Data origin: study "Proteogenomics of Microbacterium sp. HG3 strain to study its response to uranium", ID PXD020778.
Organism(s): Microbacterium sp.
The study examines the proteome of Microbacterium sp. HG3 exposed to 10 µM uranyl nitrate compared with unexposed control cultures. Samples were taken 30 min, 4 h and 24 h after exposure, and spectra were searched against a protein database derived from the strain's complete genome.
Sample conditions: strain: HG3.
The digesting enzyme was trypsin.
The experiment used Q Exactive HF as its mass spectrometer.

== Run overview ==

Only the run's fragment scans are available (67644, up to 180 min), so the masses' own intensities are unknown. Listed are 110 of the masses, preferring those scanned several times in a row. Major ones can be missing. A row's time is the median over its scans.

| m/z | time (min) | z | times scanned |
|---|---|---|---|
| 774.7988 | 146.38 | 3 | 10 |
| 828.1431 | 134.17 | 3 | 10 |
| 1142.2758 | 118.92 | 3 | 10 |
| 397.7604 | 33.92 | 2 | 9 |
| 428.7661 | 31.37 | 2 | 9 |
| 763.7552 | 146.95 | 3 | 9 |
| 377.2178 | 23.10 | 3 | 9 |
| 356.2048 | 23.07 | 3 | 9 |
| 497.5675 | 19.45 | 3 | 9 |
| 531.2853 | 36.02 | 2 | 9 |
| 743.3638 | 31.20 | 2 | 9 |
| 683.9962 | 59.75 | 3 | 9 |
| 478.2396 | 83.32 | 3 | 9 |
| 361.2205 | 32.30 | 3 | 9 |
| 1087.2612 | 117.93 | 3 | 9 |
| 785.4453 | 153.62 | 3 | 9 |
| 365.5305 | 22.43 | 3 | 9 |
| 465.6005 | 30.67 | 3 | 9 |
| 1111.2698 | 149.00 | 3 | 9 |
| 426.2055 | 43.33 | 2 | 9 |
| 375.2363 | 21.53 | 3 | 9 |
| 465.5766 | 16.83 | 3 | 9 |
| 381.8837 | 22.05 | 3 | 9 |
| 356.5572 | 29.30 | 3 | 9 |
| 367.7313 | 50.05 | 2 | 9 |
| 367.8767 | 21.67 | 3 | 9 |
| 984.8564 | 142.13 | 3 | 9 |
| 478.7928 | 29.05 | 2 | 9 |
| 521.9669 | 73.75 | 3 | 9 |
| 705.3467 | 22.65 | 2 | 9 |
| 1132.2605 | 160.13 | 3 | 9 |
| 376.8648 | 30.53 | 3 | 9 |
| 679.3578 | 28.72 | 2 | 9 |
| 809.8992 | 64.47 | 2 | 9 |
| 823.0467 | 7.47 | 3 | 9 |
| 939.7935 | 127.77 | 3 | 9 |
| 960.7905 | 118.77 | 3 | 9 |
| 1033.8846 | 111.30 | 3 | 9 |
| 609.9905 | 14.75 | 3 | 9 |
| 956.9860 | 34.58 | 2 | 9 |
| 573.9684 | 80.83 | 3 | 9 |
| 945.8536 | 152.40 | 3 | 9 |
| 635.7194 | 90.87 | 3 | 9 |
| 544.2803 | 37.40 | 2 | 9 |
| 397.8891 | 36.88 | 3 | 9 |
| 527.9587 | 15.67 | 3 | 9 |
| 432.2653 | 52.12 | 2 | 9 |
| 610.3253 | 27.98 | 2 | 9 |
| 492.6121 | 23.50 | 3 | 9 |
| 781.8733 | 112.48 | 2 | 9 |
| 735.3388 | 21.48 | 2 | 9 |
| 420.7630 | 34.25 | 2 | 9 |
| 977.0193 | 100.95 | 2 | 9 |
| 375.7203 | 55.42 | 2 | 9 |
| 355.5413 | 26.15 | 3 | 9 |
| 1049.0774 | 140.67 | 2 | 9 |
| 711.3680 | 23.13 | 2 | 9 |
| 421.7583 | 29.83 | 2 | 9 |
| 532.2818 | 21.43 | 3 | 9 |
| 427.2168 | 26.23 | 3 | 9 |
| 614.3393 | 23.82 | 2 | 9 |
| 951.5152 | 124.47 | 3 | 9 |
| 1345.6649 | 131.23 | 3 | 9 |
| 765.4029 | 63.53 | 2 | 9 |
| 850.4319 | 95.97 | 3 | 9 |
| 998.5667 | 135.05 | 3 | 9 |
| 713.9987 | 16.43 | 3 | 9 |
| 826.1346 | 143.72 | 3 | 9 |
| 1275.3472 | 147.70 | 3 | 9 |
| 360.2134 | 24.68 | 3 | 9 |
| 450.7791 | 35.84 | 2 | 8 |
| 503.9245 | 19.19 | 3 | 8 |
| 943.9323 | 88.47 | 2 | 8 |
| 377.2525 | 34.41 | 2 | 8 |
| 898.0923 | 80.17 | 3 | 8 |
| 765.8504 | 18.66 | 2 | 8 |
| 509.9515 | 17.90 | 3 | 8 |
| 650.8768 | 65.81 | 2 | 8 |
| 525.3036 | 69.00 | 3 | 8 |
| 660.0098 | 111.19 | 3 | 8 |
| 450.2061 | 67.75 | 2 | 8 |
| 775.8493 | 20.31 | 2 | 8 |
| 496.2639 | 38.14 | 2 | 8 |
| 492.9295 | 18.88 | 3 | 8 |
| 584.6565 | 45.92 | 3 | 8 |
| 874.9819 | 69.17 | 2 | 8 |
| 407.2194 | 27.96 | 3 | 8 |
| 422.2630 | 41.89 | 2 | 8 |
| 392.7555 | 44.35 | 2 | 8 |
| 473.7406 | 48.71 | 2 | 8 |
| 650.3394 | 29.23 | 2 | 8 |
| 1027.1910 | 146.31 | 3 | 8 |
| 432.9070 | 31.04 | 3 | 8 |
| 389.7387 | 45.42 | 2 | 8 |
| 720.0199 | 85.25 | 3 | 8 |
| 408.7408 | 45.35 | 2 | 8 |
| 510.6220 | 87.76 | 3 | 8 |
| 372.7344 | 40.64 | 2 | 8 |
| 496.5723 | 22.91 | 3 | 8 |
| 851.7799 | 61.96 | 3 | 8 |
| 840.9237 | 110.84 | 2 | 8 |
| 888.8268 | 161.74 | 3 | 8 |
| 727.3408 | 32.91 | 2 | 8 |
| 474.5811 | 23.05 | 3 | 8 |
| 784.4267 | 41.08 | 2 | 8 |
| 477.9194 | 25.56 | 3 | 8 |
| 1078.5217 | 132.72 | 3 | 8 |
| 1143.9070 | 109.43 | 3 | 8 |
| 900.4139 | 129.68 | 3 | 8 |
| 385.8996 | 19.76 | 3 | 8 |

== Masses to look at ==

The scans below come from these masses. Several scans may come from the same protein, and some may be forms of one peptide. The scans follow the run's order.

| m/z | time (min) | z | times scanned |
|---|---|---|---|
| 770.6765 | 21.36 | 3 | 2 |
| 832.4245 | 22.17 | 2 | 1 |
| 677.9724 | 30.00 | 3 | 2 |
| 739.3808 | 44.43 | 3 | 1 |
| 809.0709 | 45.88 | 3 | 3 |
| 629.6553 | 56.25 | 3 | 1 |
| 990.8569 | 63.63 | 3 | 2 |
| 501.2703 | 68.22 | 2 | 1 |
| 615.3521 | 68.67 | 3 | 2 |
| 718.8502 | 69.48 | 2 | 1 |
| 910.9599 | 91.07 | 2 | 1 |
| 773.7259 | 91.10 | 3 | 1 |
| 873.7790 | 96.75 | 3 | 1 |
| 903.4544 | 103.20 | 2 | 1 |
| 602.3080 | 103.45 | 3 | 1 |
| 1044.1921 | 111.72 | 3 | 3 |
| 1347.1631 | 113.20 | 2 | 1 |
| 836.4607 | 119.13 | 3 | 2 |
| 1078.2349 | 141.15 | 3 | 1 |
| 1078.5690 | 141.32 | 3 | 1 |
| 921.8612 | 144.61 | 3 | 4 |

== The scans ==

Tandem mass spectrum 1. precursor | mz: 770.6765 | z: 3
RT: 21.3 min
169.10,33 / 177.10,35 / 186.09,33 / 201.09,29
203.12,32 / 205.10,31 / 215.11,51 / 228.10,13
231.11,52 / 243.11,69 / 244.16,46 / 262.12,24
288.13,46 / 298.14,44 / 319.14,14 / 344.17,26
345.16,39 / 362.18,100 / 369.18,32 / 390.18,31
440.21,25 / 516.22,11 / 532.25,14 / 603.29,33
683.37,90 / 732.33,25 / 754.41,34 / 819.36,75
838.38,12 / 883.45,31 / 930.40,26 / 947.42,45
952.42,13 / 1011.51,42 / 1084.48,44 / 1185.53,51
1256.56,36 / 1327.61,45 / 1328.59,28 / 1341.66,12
Candidate sequences:
- GAGGFGSTGYQAATHQSEAGRAND: very strong
Fragment assignments:
169.10,33 [?] / 177.10,35 [?] / 186.09,33 [b3] / 201.09,29 [?]
203.12,32 [?] / 205.10,31 [?] / 215.11,51 [a4] / 228.10,13 [?]
231.11,52 [?] / 243.11,69 [b4] / 244.16,46 [?] / 262.12,24 [internal GGF]
288.13,46 [?] / 298.14,44 [?] / 319.14,14 [internal GGFG] / 344.17,26 [?]
345.16,39 [?] / 362.18,100 [a5] / 369.18,32 [?] / 390.18,31 [b5]
440.21,25 [?] / 516.22,11 [b7-H2O] / 532.25,14 [y5] / 603.29,33 [y6]
683.37,90 [?] / 732.33,25 [y7] / 754.41,34 [?] / 819.36,75 [y8]
838.38,12 [y16++] / 883.45,31 [?] / 930.40,26 [?] / 947.42,45 [y9]
952.42,13 [?] / 1011.51,42 [?] / 1084.48,44 [y10] / 1185.53,51 [y11]
1256.56,36 [y12] / 1327.61,45 [y13] / 1328.59,28 [?] / 1341.66,12 [?]

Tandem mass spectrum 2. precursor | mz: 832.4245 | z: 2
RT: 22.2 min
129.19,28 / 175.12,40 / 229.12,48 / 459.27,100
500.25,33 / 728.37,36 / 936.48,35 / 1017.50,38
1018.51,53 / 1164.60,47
Candidate sequences:
- VEDRPLPEPGDGQVR: strong
Fragment assignments:
129.19,28 [?] / 175.12,40 [y1] / 229.12,48 [b2] / 459.27,100 [y4]
500.25,33 [b4] / 728.37,36 [y7] / 936.48,35 [b8] / 1017.50,38 [?]
1018.51,53 [?] / 1164.60,47 [y11]

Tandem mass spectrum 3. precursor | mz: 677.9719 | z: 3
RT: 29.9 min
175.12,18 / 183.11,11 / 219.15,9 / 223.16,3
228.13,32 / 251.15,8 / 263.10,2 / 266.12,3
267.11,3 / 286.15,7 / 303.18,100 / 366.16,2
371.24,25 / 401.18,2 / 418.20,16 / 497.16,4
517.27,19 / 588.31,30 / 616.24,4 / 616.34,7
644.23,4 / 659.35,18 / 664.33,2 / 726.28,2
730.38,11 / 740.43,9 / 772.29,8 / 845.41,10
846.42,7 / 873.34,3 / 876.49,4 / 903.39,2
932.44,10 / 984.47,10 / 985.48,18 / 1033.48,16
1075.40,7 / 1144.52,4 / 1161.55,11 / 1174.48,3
Candidate sequences:
- AGVFDDEHQTSDAAAVDQR: very strong
Fragment assignments:
175.12,18 [y1] / 183.11,11 [?] / 219.15,9 [?] / 223.16,3 [?]
228.13,32 [b3] / 251.15,8 [?] / 263.10,2 [internal FD] / 266.12,3 [internal HQ]
267.11,3 [internal EH] / 286.15,7 [y2-NH3] / 303.18,100 [y2] / 366.16,2 [?]
371.24,25 [?] / 401.18,2 [y3-NH3] / 418.20,16 [y3] / 497.16,4 [internal DDEH]
517.27,19 [y4] / 588.31,30 [y5] / 616.24,4 [?] / 616.34,7 [?]
644.23,4 [?] / 659.35,18 [y6] / 664.33,2 [?] / 726.28,2 [?]
730.38,11 [y7] / 740.43,9 [?] / 772.29,8 [?] / 845.41,10 [y8]
846.42,7 [?] / 873.34,3 [?] / 876.49,4 [?] / 903.39,2 [?]
932.44,10 [y9] / 984.47,10 [?] / 985.48,18 [?] / 1033.48,16 [y10]
1075.40,7 [?] / 1144.52,4 [y11-NH3] / 1161.55,11 [y11] / 1174.48,3 [?]

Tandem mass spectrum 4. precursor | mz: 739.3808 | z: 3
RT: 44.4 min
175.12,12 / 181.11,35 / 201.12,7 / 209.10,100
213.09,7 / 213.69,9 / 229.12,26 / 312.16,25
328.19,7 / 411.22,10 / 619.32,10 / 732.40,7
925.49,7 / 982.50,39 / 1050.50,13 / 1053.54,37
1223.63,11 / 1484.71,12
Candidate sequences:
- HAPDVVIC[+57.0215]TGLAGGSAHVAVER: strong
Fragment assignments:
175.12,12 [y1] / 181.11,35 [a2] / 201.12,7 [internal VE-CO] / 209.10,100 [b2]
213.09,7 [internal PD] / 213.69,9 [?] / 229.12,26 [internal VE] / 312.16,25 [internal PDV]
328.19,7 [?] / 411.22,10 [internal PDVV] / 619.32,10 [b6] / 732.40,7 [b7]
925.49,7 [y9] / 982.50,39 [y10] / 1050.50,13 [b10] / 1053.54,37 [y11]
1223.63,11 [y13] / 1484.71,12 [y15]

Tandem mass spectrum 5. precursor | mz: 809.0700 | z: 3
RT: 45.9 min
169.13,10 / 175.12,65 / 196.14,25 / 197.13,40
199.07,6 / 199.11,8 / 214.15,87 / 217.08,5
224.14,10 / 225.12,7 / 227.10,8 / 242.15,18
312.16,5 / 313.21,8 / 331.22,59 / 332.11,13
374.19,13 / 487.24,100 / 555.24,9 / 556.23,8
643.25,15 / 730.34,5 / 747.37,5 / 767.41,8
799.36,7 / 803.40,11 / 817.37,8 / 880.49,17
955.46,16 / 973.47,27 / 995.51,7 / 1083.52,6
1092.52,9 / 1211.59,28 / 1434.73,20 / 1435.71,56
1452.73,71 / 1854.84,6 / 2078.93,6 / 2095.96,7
Candidate sequences:
- QISEDLGVRPEIDPEAETDRR: strong
Fragment assignments:
169.13,10 [?] / 175.12,65 [y1] / 196.14,25 [?] / 197.13,40 [?]
199.07,6 [internal SE-H2O] / 199.11,8 [internal PE-CO] / 214.15,87 [a2] / 217.08,5 [internal SE]
224.14,10 [b2-H2O] / 225.12,7 [b2-NH3] / 227.10,8 [internal PE] / 242.15,18 [b2]
312.16,5 [b3-NH3] / 313.21,8 [y2-H2O] / 331.22,59 [y2] / 332.11,13 [internal SED]
374.19,13 [y6++] / 487.24,100 [y8++] / 555.24,9 [b5-H2O] / 556.23,8 [b5-NH3]
643.25,15 [internal PEAETD] / 730.34,5 [y6-NH3] / 747.37,5 [y6] / 767.41,8 [?]
799.36,7 [?] / 803.40,11 [precursor-NH3+++] / 817.37,8 [?] / 880.49,17 [?]
955.46,16 [y8-H2O] / 973.47,27 [y8] / 995.51,7 [?] / 1083.52,6 [y19-H2O++]
1092.52,9 [y19++] / 1211.59,28 [?] / 1434.73,20 [b13-H2O] / 1435.71,56 [b13-NH3]
1452.73,71 [b13] / 1854.84,6 [?] / 2078.93,6 [?] / 2095.96,7 [?]

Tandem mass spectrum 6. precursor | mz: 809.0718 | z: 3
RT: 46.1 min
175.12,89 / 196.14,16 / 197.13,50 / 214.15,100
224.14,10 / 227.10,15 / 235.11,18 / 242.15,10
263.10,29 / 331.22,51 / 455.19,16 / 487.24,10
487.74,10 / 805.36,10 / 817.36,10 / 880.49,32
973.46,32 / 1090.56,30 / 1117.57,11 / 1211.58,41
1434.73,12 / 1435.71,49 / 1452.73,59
The same precursor as scan 5 and at about the same time. Shared peaks include that scan's b2, b13, y1, y2, y8 and y8++.
Candidate sequences:
- QISEDLGVRPEIDPEAETDRR: weak
Fragment assignments:
175.12,89 [y1] / 196.14,16 [?] / 197.13,50 [?] / 214.15,100 [a2]
224.14,10 [b2-H2O] / 227.10,15 [internal PE] / 235.11,18 [?] / 242.15,10 [b2]
263.10,29 [?] / 331.22,51 [y2] / 455.19,16 [?] / 487.24,10 [y8++]
487.74,10 [?] / 805.36,10 [?] / 817.36,10 [?] / 880.49,32 [?]
973.46,32 [y8] / 1090.56,30 [?] / 1117.57,11 [?] / 1211.58,41 [?]
1434.73,12 [b13-H2O] / 1435.71,49 [b13-NH3] / 1452.73,59 [b13]

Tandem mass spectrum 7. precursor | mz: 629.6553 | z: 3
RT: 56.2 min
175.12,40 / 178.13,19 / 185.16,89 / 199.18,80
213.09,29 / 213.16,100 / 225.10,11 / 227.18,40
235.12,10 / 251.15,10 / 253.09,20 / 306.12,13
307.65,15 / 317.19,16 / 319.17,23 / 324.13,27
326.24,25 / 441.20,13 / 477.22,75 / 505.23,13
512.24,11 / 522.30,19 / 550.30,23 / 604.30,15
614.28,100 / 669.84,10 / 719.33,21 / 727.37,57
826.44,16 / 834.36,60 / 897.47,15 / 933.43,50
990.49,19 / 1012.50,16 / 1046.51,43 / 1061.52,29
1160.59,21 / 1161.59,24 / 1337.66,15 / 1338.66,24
Candidate sequences:
- LLADHPDIDAVIHC[+57.0215]AAR: strong
Fragment assignments:
175.12,40 [y1] / 178.13,19 [?] / 185.16,89 [internal VI-CO] / 199.18,80 [a2]
213.09,29 [internal PD] / 213.16,100 [internal VI] / 225.10,11 [internal DH-CO] / 227.18,40 [b2]
235.12,10 [internal HP] / 251.15,10 [internal IH] / 253.09,20 [internal DH] / 306.12,13 [?]
307.65,15 [y5++] / 317.19,16 [y3] / 319.17,23 [?] / 324.13,27 [internal ADH]
326.24,25 [?] / 441.20,13 [internal PDID] / 477.22,75 [y4] / 505.23,13 [?]
512.24,11 [internal PDIDA] / 522.30,19 [a5] / 550.30,23 [b5] / 604.30,15 [?]
614.28,100 [y5] / 669.84,10 [?] / 719.33,21 [?] / 727.37,57 [y6]
826.44,16 [y7] / 834.36,60 [?] / 897.47,15 [y8] / 933.43,50 [?]
990.49,19 [b9] / 1012.50,16 [y9] / 1046.51,43 [?] / 1061.52,29 [b10]
1160.59,21 [b11] / 1161.59,24 [b11 iso1] / 1337.66,15 [y12] / 1338.66,24 [y12 iso1]

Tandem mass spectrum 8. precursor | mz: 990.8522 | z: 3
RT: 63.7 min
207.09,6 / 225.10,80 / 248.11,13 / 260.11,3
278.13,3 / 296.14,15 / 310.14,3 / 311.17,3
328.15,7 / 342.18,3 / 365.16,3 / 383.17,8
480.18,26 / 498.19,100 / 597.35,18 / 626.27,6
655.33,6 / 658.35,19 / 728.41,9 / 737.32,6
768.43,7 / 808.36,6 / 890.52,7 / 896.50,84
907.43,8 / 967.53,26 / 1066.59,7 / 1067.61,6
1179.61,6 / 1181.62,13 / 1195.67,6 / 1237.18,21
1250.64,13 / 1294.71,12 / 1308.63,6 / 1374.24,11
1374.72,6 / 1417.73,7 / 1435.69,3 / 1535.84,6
Candidate sequences:
- HSASDPAAAVIASAADSPRPVVIEPTTPSR: strong
Fragment assignments:
207.09,6 [b2-H2O] / 225.10,80 [b2] / 248.11,13 [?] / 260.11,3 [?]
278.13,3 [b3-H2O] / 296.14,15 [b3] / 310.14,3 [internal EPT-H2O] / 311.17,3 [internal PAAA]
328.15,7 [internal EPT] / 342.18,3 [y3-NH3] / 365.16,3 [b4-H2O] / 383.17,8 [b4]
480.18,26 [b5-H2O] / 498.19,100 [b5] / 597.35,18 [?] / 626.27,6 [?]
655.33,6 [?] / 658.35,19 [y6] / 728.41,9 [?] / 737.32,6 [b8]
768.43,7 [y14++] / 808.36,6 [b9] / 890.52,7 [?] / 896.50,84 [?]
907.43,8 [b10] / 967.53,26 [?] / 1066.59,7 [?] / 1067.61,6 [?]
1179.61,6 [?] / 1181.62,13 [?] / 1195.67,6 [y11] / 1237.18,21 [y25++]
1250.64,13 [?] / 1294.71,12 [?] / 1308.63,6 [?] / 1374.24,11 [?]
1374.72,6 [?] / 1417.73,7 [?] / 1435.69,3 [b16] / 1535.84,6 [y14]

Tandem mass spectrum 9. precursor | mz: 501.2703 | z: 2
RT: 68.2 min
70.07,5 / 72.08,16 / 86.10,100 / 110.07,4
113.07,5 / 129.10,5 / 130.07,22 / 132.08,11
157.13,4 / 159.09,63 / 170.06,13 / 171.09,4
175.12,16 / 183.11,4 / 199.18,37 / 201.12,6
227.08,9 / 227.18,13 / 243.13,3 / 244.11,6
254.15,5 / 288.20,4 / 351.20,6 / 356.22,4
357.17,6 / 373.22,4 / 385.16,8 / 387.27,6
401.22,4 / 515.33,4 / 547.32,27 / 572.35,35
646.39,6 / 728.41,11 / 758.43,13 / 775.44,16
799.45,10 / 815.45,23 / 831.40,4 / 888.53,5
Candidate sequences:
- WGWGQVIR: very strong
Protein: Phospho-N-acetylmuramoyl-pentapeptide-transferase (mraY, A0A4Y3QJG6, Microbacterium testaceum)
Fragment assignments:
70.07,5 [?] / 72.08,16 [imm. V] / 86.10,100 [imm. L/I] / 110.07,4 [?]
113.07,5 [?] / 129.10,5 [?] / 130.07,22 [?] / 132.08,11 [?]
157.13,4 [?] / 159.09,63 [imm. W] / 170.06,13 [?] / 171.09,4 [?]
175.12,16 [y1] / 183.11,4 [?] / 199.18,37 [?] / 201.12,6 [?]
227.08,9 [?] / 227.18,13 [?] / 243.13,3 [?] / 244.11,6 [b2]
254.15,5 [?] / 288.20,4 [y2] / 351.20,6 [?] / 356.22,4 [?]
357.17,6 [?] / 373.22,4 [?] / 385.16,8 [?] / 387.27,6 [y3]
401.22,4 [?] / 515.33,4 [y4] / 547.32,27 [?] / 572.35,35 [y5]
646.39,6 [?] / 728.41,11 [?] / 758.43,13 [y6] / 775.44,16 [?]
799.45,10 [?] / 815.45,23 [y7] / 831.40,4 [?] / 888.53,5 [?]
Looks chimeric with: LLEVPVGFK, 2+, precursor 501.31. Ions: b2 227.18; y3 351.20; b3 356.22; y5 547.32; y6 646.39; y7 775.44

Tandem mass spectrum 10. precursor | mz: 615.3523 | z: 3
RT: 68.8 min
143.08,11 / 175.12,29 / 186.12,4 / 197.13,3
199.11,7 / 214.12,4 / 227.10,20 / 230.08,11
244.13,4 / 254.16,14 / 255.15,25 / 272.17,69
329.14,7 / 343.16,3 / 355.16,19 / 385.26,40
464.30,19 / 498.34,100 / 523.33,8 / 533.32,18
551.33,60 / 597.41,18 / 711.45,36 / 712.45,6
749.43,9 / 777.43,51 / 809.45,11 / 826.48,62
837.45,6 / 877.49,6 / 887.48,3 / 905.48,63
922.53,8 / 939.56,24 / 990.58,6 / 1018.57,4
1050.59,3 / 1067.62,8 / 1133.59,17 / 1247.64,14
Candidate sequences:
- RPPLSPEQIDNVLIPR: very strong
Protein: ABC transporter permease (NMQ05_07835, A0ACD4BAQ7, Microbacterium maritypicum)
Fragment assignments:
143.08,11 [?] / 175.12,29 [y1] / 186.12,4 [internal NV-CO] / 197.13,3 [?]
199.11,7 [internal PE-CO] / 214.12,4 [internal NV] / 227.10,20 [internal PE] / 230.08,11 [internal DN]
244.13,4 [?] / 254.16,14 [b2] / 255.15,25 [y2-NH3] / 272.17,69 [y2]
329.14,7 [internal DNV] / 343.16,3 [internal IDN] / 355.16,19 [internal PEQ] / 385.26,40 [y3]
464.30,19 [b4] / 498.34,100 [y4] / 523.33,8 [a5] / 533.32,18 [b5-H2O]
551.33,60 [b5] / 597.41,18 [y5] / 711.45,36 [y6] / 712.45,6 [?]
749.43,9 [a7] / 777.43,51 [b7] / 809.45,11 [y7-NH3] / 826.48,62 [y7]
837.45,6 [?] / 877.49,6 [a8] / 887.48,3 [b8-H2O] / 905.48,63 [b8]
922.53,8 [y8-NH3] / 939.56,24 [y8] / 990.58,6 [a9] / 1018.57,4 [b9]
1050.59,3 [y9-NH3] / 1067.62,8 [y9] / 1133.59,17 [b10] / 1247.64,14 [b11]

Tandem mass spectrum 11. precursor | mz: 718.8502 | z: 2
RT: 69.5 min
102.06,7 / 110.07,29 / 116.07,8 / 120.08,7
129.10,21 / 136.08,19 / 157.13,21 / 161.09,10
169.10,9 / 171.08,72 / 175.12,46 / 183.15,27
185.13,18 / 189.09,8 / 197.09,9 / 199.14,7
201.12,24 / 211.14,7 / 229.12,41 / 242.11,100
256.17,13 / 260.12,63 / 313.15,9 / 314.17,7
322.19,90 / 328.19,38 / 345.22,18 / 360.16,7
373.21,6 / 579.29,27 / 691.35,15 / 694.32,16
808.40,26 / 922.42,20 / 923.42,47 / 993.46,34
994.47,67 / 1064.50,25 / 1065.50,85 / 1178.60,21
Candidate sequences:
- TSALAADLDAADFR: strong
Fragment assignments:
102.06,7 [?] / 110.07,29 [?] / 116.07,8 [?] / 120.08,7 [imm. F]
129.10,21 [?] / 136.08,19 [?] / 157.13,21 [internal AL-CO] / 161.09,10 [a2]
169.10,9 [?] / 171.08,72 [b2-H2O] / 175.12,46 [y1] / 183.15,27 [?]
185.13,18 [internal AL] / 189.09,8 [b2] / 197.09,9 [?] / 199.14,7 [?]
201.12,24 [internal DL-CO] / 211.14,7 [?] / 229.12,41 [internal DL] / 242.11,100 [b3-H2O]
256.17,13 [internal ALA] / 260.12,63 [b3] / 313.15,9 [?] / 314.17,7 [?]
322.19,90 [y2] / 328.19,38 [?] / 345.22,18 [?] / 360.16,7 [?]
373.21,6 [b4] / 579.29,27 [y5] / 691.35,15 [?] / 694.32,16 [y6]
808.40,26 [?] / 922.42,20 [y8] / 923.42,47 [?] / 993.46,34 [y9]
994.47,67 [?] / 1064.50,25 [y10] / 1065.50,85 [?] / 1178.60,21 [?]

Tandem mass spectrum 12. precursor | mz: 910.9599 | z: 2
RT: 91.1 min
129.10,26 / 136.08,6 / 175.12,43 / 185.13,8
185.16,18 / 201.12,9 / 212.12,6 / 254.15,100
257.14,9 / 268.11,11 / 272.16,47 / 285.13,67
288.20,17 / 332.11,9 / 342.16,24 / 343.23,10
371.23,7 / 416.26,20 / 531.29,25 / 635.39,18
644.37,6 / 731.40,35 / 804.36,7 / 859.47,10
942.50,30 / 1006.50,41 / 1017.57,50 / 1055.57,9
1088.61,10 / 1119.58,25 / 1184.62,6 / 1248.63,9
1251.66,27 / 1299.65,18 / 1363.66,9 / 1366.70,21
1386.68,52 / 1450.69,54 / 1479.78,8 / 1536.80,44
Candidate sequences:
- ASLVSDEIM[+15.9949]QSIDQLR: very strong
Fragment assignments:
129.10,26 [?] / 136.08,6 [?] / 175.12,43 [y1] / 185.13,8 [?]
185.16,18 [?] / 201.12,9 [internal SL] / 212.12,6 [?] / 254.15,100 [b3-H2O]
257.14,9 [?] / 268.11,11 [?] / 272.16,47 [b3] / 285.13,67 [?]
288.20,17 [y2] / 332.11,9 [internal SDE] / 342.16,24 [?] / 343.23,10 [a4]
371.23,7 [b4] / 416.26,20 [y3] / 531.29,25 [y4] / 635.39,18 [?]
644.37,6 [y5] / 731.40,35 [y6] / 804.36,7 [?] / 859.47,10 [y7]
942.50,30 [y8-CH4SO] / 1006.50,41 [y8] / 1017.57,50 [?] / 1055.57,9 [?]
1088.61,10 [?] / 1119.58,25 [y9] / 1184.62,6 [y10-CH4SO] / 1248.63,9 [y10]
1251.66,27 [?] / 1299.65,18 [y11-CH4SO] / 1363.66,9 [y11] / 1366.70,21 [?]
1386.68,52 [y12-CH4SO] / 1450.69,54 [y12] / 1479.78,8 [?] / 1536.80,44 [?]
Looks chimeric with: FHGLDYAPVADFSLLR, 2+, precursor 910.97. Ions: b2 285.13; b3 342.16; y5 635.39; b7 804.36; y10 1088.61; y12 1366.70; y13 1479.78; y14 1536.80

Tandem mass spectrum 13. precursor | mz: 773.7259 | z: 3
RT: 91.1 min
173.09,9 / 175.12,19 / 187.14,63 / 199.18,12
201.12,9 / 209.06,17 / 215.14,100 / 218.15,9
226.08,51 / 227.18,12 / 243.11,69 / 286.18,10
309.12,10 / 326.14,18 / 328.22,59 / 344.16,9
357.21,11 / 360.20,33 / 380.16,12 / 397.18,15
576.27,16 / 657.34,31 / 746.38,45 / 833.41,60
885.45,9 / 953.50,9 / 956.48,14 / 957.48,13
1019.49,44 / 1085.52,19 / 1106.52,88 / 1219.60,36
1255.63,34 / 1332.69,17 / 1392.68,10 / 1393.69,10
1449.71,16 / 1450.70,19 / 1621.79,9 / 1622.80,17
Candidate sequences:
- NQTALAVTAGHGLEALDTYFAR: very strong
Fragment assignments:
173.09,9 [?] / 175.12,19 [y1] / 187.14,63 [?] / 199.18,12 [?]
201.12,9 [?] / 209.06,17 [?] / 215.14,100 [?] / 218.15,9 [?]
226.08,51 [b2-NH3] / 227.18,12 [?] / 243.11,69 [b2] / 286.18,10 [internal TAL]
309.12,10 [?] / 326.14,18 [b3-H2O] / 328.22,59 [?] / 344.16,9 [b3]
357.21,11 [internal TALA] / 360.20,33 [?] / 380.16,12 [?] / 397.18,15 [b4-H2O]
576.27,16 [?] / 657.34,31 [y5] / 746.38,45 [?] / 833.41,60 [?]
885.45,9 [y7] / 953.50,9 [?] / 956.48,14 [y8] / 957.48,13 [?]
1019.49,44 [?] / 1085.52,19 [y9] / 1106.52,88 [?] / 1219.60,36 [?]
1255.63,34 [y11] / 1332.69,17 [?] / 1392.68,10 [y12] / 1393.69,10 [y12 iso1]
1449.71,16 [y13] / 1450.70,19 [?] / 1621.79,9 [y15] / 1622.80,17 [?]

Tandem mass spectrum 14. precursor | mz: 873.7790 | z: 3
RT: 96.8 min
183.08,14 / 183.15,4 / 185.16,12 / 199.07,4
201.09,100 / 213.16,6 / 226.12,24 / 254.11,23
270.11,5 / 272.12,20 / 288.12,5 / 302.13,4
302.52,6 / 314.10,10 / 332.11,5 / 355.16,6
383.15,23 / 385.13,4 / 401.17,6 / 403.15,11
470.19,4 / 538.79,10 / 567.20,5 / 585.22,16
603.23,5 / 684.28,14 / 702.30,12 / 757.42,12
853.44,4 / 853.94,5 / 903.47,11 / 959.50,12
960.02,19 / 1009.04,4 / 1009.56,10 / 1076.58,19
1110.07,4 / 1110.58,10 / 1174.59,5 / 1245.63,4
Candidate sequences:
- EAAESDVIVMAAAVADYRPVAVSER: strong
Fragment assignments:
183.08,14 [b2-H2O] / 183.15,4 [?] / 185.16,12 [internal VI-CO] / 199.07,4 [?]
201.09,100 [b2] / 213.16,6 [internal VI] / 226.12,24 [?] / 254.11,23 [b3-H2O]
270.11,5 [internal AES-H2O] / 272.12,20 [b3] / 288.12,5 [internal AES] / 302.13,4 [internal SDV]
302.52,6 [?] / 314.10,10 [internal ESD-H2O] / 332.11,5 [internal ESD] / 355.16,6 [?]
383.15,23 [b4-H2O] / 385.13,4 [?] / 401.17,6 [b4] / 403.15,11 [internal AESD]
470.19,4 [b5-H2O] / 538.79,10 [y9++] / 567.20,5 [?] / 585.22,16 [b6-H2O]
603.23,5 [b6] / 684.28,14 [b7-H2O] / 702.30,12 [b7] / 757.42,12 [y7]
853.44,4 [y16++] / 853.94,5 [y16++ iso1] / 903.47,11 [?] / 959.50,12 [y18++]
960.02,19 [?] / 1009.04,4 [y19++] / 1009.56,10 [?] / 1076.58,19 [y9]
1110.07,4 [y21++] / 1110.58,10 [y21++ iso1] / 1174.59,5 [y22++] / 1245.63,4 [y24++]

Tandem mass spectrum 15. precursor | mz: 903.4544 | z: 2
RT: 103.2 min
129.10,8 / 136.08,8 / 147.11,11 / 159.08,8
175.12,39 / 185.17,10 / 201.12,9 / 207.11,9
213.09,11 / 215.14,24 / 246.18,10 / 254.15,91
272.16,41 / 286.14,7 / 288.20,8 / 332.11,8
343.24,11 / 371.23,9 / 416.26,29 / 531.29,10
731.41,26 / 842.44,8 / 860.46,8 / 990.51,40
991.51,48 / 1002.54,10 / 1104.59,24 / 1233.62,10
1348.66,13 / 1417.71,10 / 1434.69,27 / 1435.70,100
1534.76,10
Compared with scan 12, the neutral mass is about 15.01 Da lighter. The peaks in common include scan 12's b3, b4, y1, y2, y3, y4 and y6. Shifted by that mass: that scan's y8 to 991.51, y9 to 1104.59, y10 to 1233.62, y11 to 1348.66, y12 to 1435.70.
Candidate sequences:
- ASLVSDEIMQ[+0.9840]SIDQLR: strong
Fragment assignments:
129.10,8 [?] / 136.08,8 [?] / 147.11,11 [?] / 159.08,8 [b2]
175.12,39 [y1] / 185.17,10 [?] / 201.12,9 [internal SL] / 207.11,9 [?]
213.09,11 [?] / 215.14,24 [?] / 246.18,10 [?] / 254.15,91 [b3-H2O]
272.16,41 [b3] / 286.14,7 [?] / 288.20,8 [y2] / 332.11,8 [internal SDE]
343.24,11 [a4] / 371.23,9 [b4] / 416.26,29 [y3] / 531.29,10 [y4]
731.41,26 [y6] / 842.44,8 [y7-H2O] / 860.46,8 [y7] / 990.51,40 [?]
991.51,48 [y8] / 1002.54,10 [?] / 1104.59,24 [y9] / 1233.62,10 [y10]
1348.66,13 [y11] / 1417.71,10 [?] / 1434.69,27 [?] / 1435.70,100 [y12]
1534.76,10 [y13]

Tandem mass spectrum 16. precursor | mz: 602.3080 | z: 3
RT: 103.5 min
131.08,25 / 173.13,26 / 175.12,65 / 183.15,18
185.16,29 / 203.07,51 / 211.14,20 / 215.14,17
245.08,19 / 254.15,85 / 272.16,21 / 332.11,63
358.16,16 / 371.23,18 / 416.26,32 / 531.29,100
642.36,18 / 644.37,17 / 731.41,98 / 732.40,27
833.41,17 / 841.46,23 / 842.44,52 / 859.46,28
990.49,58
Against scan 15, the neutral mass is about 0.99 Da lighter. Shared peaks include scan 15's b3, b4, y1, y3 and y4. Shifted by that mass: that scan's y7 to 859.46, y8 to 990.49.
Candidate sequences:
- ASLVSDEIMQSIDQLR: very strong
Fragment assignments:
131.08,25 [a2] / 173.13,26 [?] / 175.12,65 [y1] / 183.15,18 [?]
185.16,29 [?] / 203.07,51 [internal SD] / 211.14,20 [?] / 215.14,17 [?]
245.08,19 [internal DE] / 254.15,85 [b3-H2O] / 272.16,21 [b3] / 332.11,63 [internal SDE]
358.16,16 [internal DEI] / 371.23,18 [b4] / 416.26,32 [y3] / 531.29,100 [y4]
642.36,18 [?] / 644.37,17 [y5] / 731.41,98 [?] / 732.40,27 [?]
833.41,17 [?] / 841.46,23 [?] / 842.44,52 [y7-NH3] / 859.46,28 [y7]
990.49,58 [y8]

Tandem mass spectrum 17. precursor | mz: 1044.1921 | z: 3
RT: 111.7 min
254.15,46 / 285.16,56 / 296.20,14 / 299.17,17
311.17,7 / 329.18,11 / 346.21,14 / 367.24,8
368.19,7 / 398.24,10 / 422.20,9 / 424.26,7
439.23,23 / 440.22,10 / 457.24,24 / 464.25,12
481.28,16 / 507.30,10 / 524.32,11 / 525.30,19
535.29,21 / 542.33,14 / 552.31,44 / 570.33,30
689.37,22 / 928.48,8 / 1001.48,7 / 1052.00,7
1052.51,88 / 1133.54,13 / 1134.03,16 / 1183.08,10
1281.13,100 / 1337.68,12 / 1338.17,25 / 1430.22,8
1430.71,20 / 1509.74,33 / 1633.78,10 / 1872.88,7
Candidate sequences:
- ATVGQLPVVYTGPVDRYFDYAEGALSWR: strong
Fragment assignments:
254.15,46 [b3-H2O] / 285.16,56 [internal VGQ] / 296.20,14 [internal PVV] / 299.17,17 [internal GQL]
311.17,7 [b4-H2O] / 329.18,11 [b4] / 346.21,14 [?] / 367.24,8 [?]
368.19,7 [?] / 398.24,10 [internal VGQL] / 422.20,9 [?] / 424.26,7 [?]
439.23,23 [b5-H2O] / 440.22,10 [b5-NH3] / 457.24,24 [b5] / 464.25,12 [?]
481.28,16 [?] / 507.30,10 [?] / 524.32,11 [?] / 525.30,19 [?]
535.29,21 [?] / 542.33,14 [a6] / 552.31,44 [b6-H2O] / 570.33,30 [b6]
689.37,22 [y6] / 928.48,8 [?] / 1001.48,7 [y17++] / 1052.00,7 [y18++]
1052.51,88 [y9] / 1133.54,13 [y19++] / 1134.03,16 [?] / 1183.08,10 [y20++]
1281.13,100 [y22++] / 1337.68,12 [y23++] / 1338.17,25 [y23++ iso1] / 1430.22,8 [y25++]
1430.71,20 [y25++ iso1] / 1509.74,33 [?] / 1633.78,10 [y13] / 1872.88,7 [?]

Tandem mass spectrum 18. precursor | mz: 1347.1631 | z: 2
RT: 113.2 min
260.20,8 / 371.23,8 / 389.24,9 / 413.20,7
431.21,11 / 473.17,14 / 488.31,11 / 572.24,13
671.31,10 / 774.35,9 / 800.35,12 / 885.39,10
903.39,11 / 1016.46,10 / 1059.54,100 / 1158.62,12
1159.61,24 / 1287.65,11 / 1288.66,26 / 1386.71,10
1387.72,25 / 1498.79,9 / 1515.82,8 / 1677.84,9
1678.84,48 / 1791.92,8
Candidate sequences:
- STLEVEDEIYQVEVPMEDVVEIK: very strong
Fragment assignments:
260.20,8 [y2] / 371.23,8 [y3-H2O] / 389.24,9 [y3] / 413.20,7 [b4-H2O]
431.21,11 [b4] / 473.17,14 [internal PMED] / 488.31,11 [y4] / 572.24,13 [internal PMEDV]
671.31,10 [internal PMEDVV] / 774.35,9 [b7] / 800.35,12 [?] / 885.39,10 [b8-H2O]
903.39,11 [b8] / 1016.46,10 [b9] / 1059.54,100 [y9] / 1158.62,12 [y10]
1159.61,24 [?] / 1287.65,11 [y11] / 1288.66,26 [?] / 1386.71,10 [y12]
1387.72,25 [?] / 1498.79,9 [?] / 1515.82,8 [?] / 1677.84,9 [y14]
1678.84,48 [?] / 1791.92,8 [?]

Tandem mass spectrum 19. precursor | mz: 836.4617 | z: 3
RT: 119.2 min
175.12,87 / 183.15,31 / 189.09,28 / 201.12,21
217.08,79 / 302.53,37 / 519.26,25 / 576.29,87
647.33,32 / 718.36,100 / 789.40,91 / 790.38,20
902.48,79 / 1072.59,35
Candidate sequences:
- IGTPTLAIGNPETGLGILAAAGASWR: strong
Fragment assignments:
175.12,87 [y1] / 183.15,31 [?] / 189.09,28 [?] / 201.12,21 [?]
217.08,79 [?] / 302.53,37 [?] / 519.26,25 [y4] / 576.29,87 [y5]
647.33,32 [y6] / 718.36,100 [y7] / 789.40,91 [y8] / 790.38,20 [?]
902.48,79 [y9] / 1072.59,35 [y11]

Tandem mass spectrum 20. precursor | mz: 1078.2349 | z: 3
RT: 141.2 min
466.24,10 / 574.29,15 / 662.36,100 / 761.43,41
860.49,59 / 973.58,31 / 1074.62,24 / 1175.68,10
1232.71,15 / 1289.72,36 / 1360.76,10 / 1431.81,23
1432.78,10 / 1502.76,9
Candidate sequences:
- STATNVEATAVNTIEWLAAGGTTIVVPVYQR: strong
Fragment assignments:
466.24,10 [y3] / 574.29,15 [b6] / 662.36,100 [y5] / 761.43,41 [y6]
860.49,59 [y7] / 973.58,31 [y8] / 1074.62,24 [y9] / 1175.68,10 [y10]
1232.71,15 [y11] / 1289.72,36 [y12] / 1360.76,10 [y13] / 1431.81,23 [y14]
1432.78,10 [?] / 1502.76,9 [b15]

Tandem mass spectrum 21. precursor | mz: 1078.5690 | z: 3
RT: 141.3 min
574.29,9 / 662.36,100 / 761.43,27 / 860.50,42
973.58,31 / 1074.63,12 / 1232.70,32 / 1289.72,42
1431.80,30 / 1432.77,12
Candidate sequences:
- STATNVEATAVNTIEWLAAGGTTIVVPVYQR via the M+1 peak: strong
Fragment assignments:
574.29,9 [b6] / 662.36,100 [y5] / 761.43,27 [y6] / 860.50,42 [y7]
973.58,31 [y8] / 1074.63,12 [y9] / 1232.70,32 [y11] / 1289.72,42 [y12]
1431.80,30 [y14] / 1432.77,12 [?]

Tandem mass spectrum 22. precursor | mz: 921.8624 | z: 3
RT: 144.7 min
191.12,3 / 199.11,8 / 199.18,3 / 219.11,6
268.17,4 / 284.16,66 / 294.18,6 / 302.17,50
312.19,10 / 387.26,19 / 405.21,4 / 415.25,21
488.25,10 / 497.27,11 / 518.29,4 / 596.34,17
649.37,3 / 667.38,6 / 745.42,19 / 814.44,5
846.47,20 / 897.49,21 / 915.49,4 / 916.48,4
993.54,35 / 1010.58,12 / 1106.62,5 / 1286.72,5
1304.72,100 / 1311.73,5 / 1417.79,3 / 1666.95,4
Candidate sequences:
- TSLIPVATQVAFTIPTIFTGAILTER via the M+3 peak: weak
Protein: ABC transporter permease (NMQ05_07835, A0ACD4BAQ7, Microbacterium maritypicum), if the peptide is right
Fragment assignments:
191.12,3 [?] / 199.11,8 [?] / 199.18,3 [?] / 219.11,6 [?]
268.17,4 [internal PVA] / 284.16,66 [b3-H2O] / 294.18,6 [internal TIP-H2O] / 302.17,50 [b3]
312.19,10 [internal TIP] / 387.26,19 [a4] / 405.21,4 [y3] / 415.25,21 [b4]
488.25,10 [?] / 497.27,11 [?] / 518.29,4 [y4] / 596.34,17 [internal PVATQV]
649.37,3 [?] / 667.38,6 [?] / 745.42,19 [?] / 814.44,5 [?]
846.47,20 [?] / 897.49,21 [?] / 915.49,4 [?] / 916.48,4 [?]
993.54,35 [?] / 1010.58,12 [b10] / 1106.62,5 [?] / 1286.72,5 [y24++]
1304.72,100 [?] / 1311.73,5 [b13-H2O] / 1417.79,3 [?] / 1666.95,4 [?]

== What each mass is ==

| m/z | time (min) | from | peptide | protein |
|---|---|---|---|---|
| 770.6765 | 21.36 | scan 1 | GAGGFGSTGYQAATHQSEAGRAND | - |
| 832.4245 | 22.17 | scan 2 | VEDRPLPEPGDGQVR | - |
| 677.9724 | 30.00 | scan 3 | AGVFDDEHQTSDAAAVDQR | - |
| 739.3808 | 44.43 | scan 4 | HAPDVVIC[+57.0215]TGLAGGSAHVAVER | - |
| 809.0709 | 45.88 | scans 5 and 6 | QISEDLGVRPEIDPEAETDRR | - |
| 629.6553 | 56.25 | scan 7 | LLADHPDIDAVIHC[+57.0215]AAR | - |
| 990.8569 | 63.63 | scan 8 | HSASDPAAAVIASAADSPRPVVIEPTTPSR | - |
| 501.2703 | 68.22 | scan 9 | WGWGQVIR | mraY |
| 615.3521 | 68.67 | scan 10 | RPPLSPEQIDNVLIPR | ABC transporter permease (A0ACD4BAQ7) |
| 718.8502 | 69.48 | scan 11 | TSALAADLDAADFR | - |
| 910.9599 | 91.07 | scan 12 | ASLVSDEIM[+15.9949]QSIDQLR | - |
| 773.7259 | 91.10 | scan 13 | NQTALAVTAGHGLEALDTYFAR | - |
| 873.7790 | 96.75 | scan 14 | EAAESDVIVMAAAVADYRPVAVSER | - |
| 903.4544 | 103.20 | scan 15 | ASLVSDEIMQ[+0.9840]SIDQLR | - |
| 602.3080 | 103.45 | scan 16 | ASLVSDEIMQSIDQLR | - |
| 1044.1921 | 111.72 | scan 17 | ATVGQLPVVYTGPVDRYFDYAEGALSWR | - |
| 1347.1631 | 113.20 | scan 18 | STLEVEDEIYQVEVPMEDVVEIK | - |
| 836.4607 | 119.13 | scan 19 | IGTPTLAIGNPETGLGILAAAGASWR | - |
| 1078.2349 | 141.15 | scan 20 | STATNVEATAVNTIEWLAAGGTTIVVPVYQR | - |
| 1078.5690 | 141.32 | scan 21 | STATNVEATAVNTIEWLAAGGTTIVVPVYQR via the M+1 peak | - |
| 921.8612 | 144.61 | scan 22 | TSLIPVATQVAFTIPTIFTGAILTER via the M+3 peak (uncertain) | ABC transporter permease (A0ACD4BAQ7), if the peptide is right |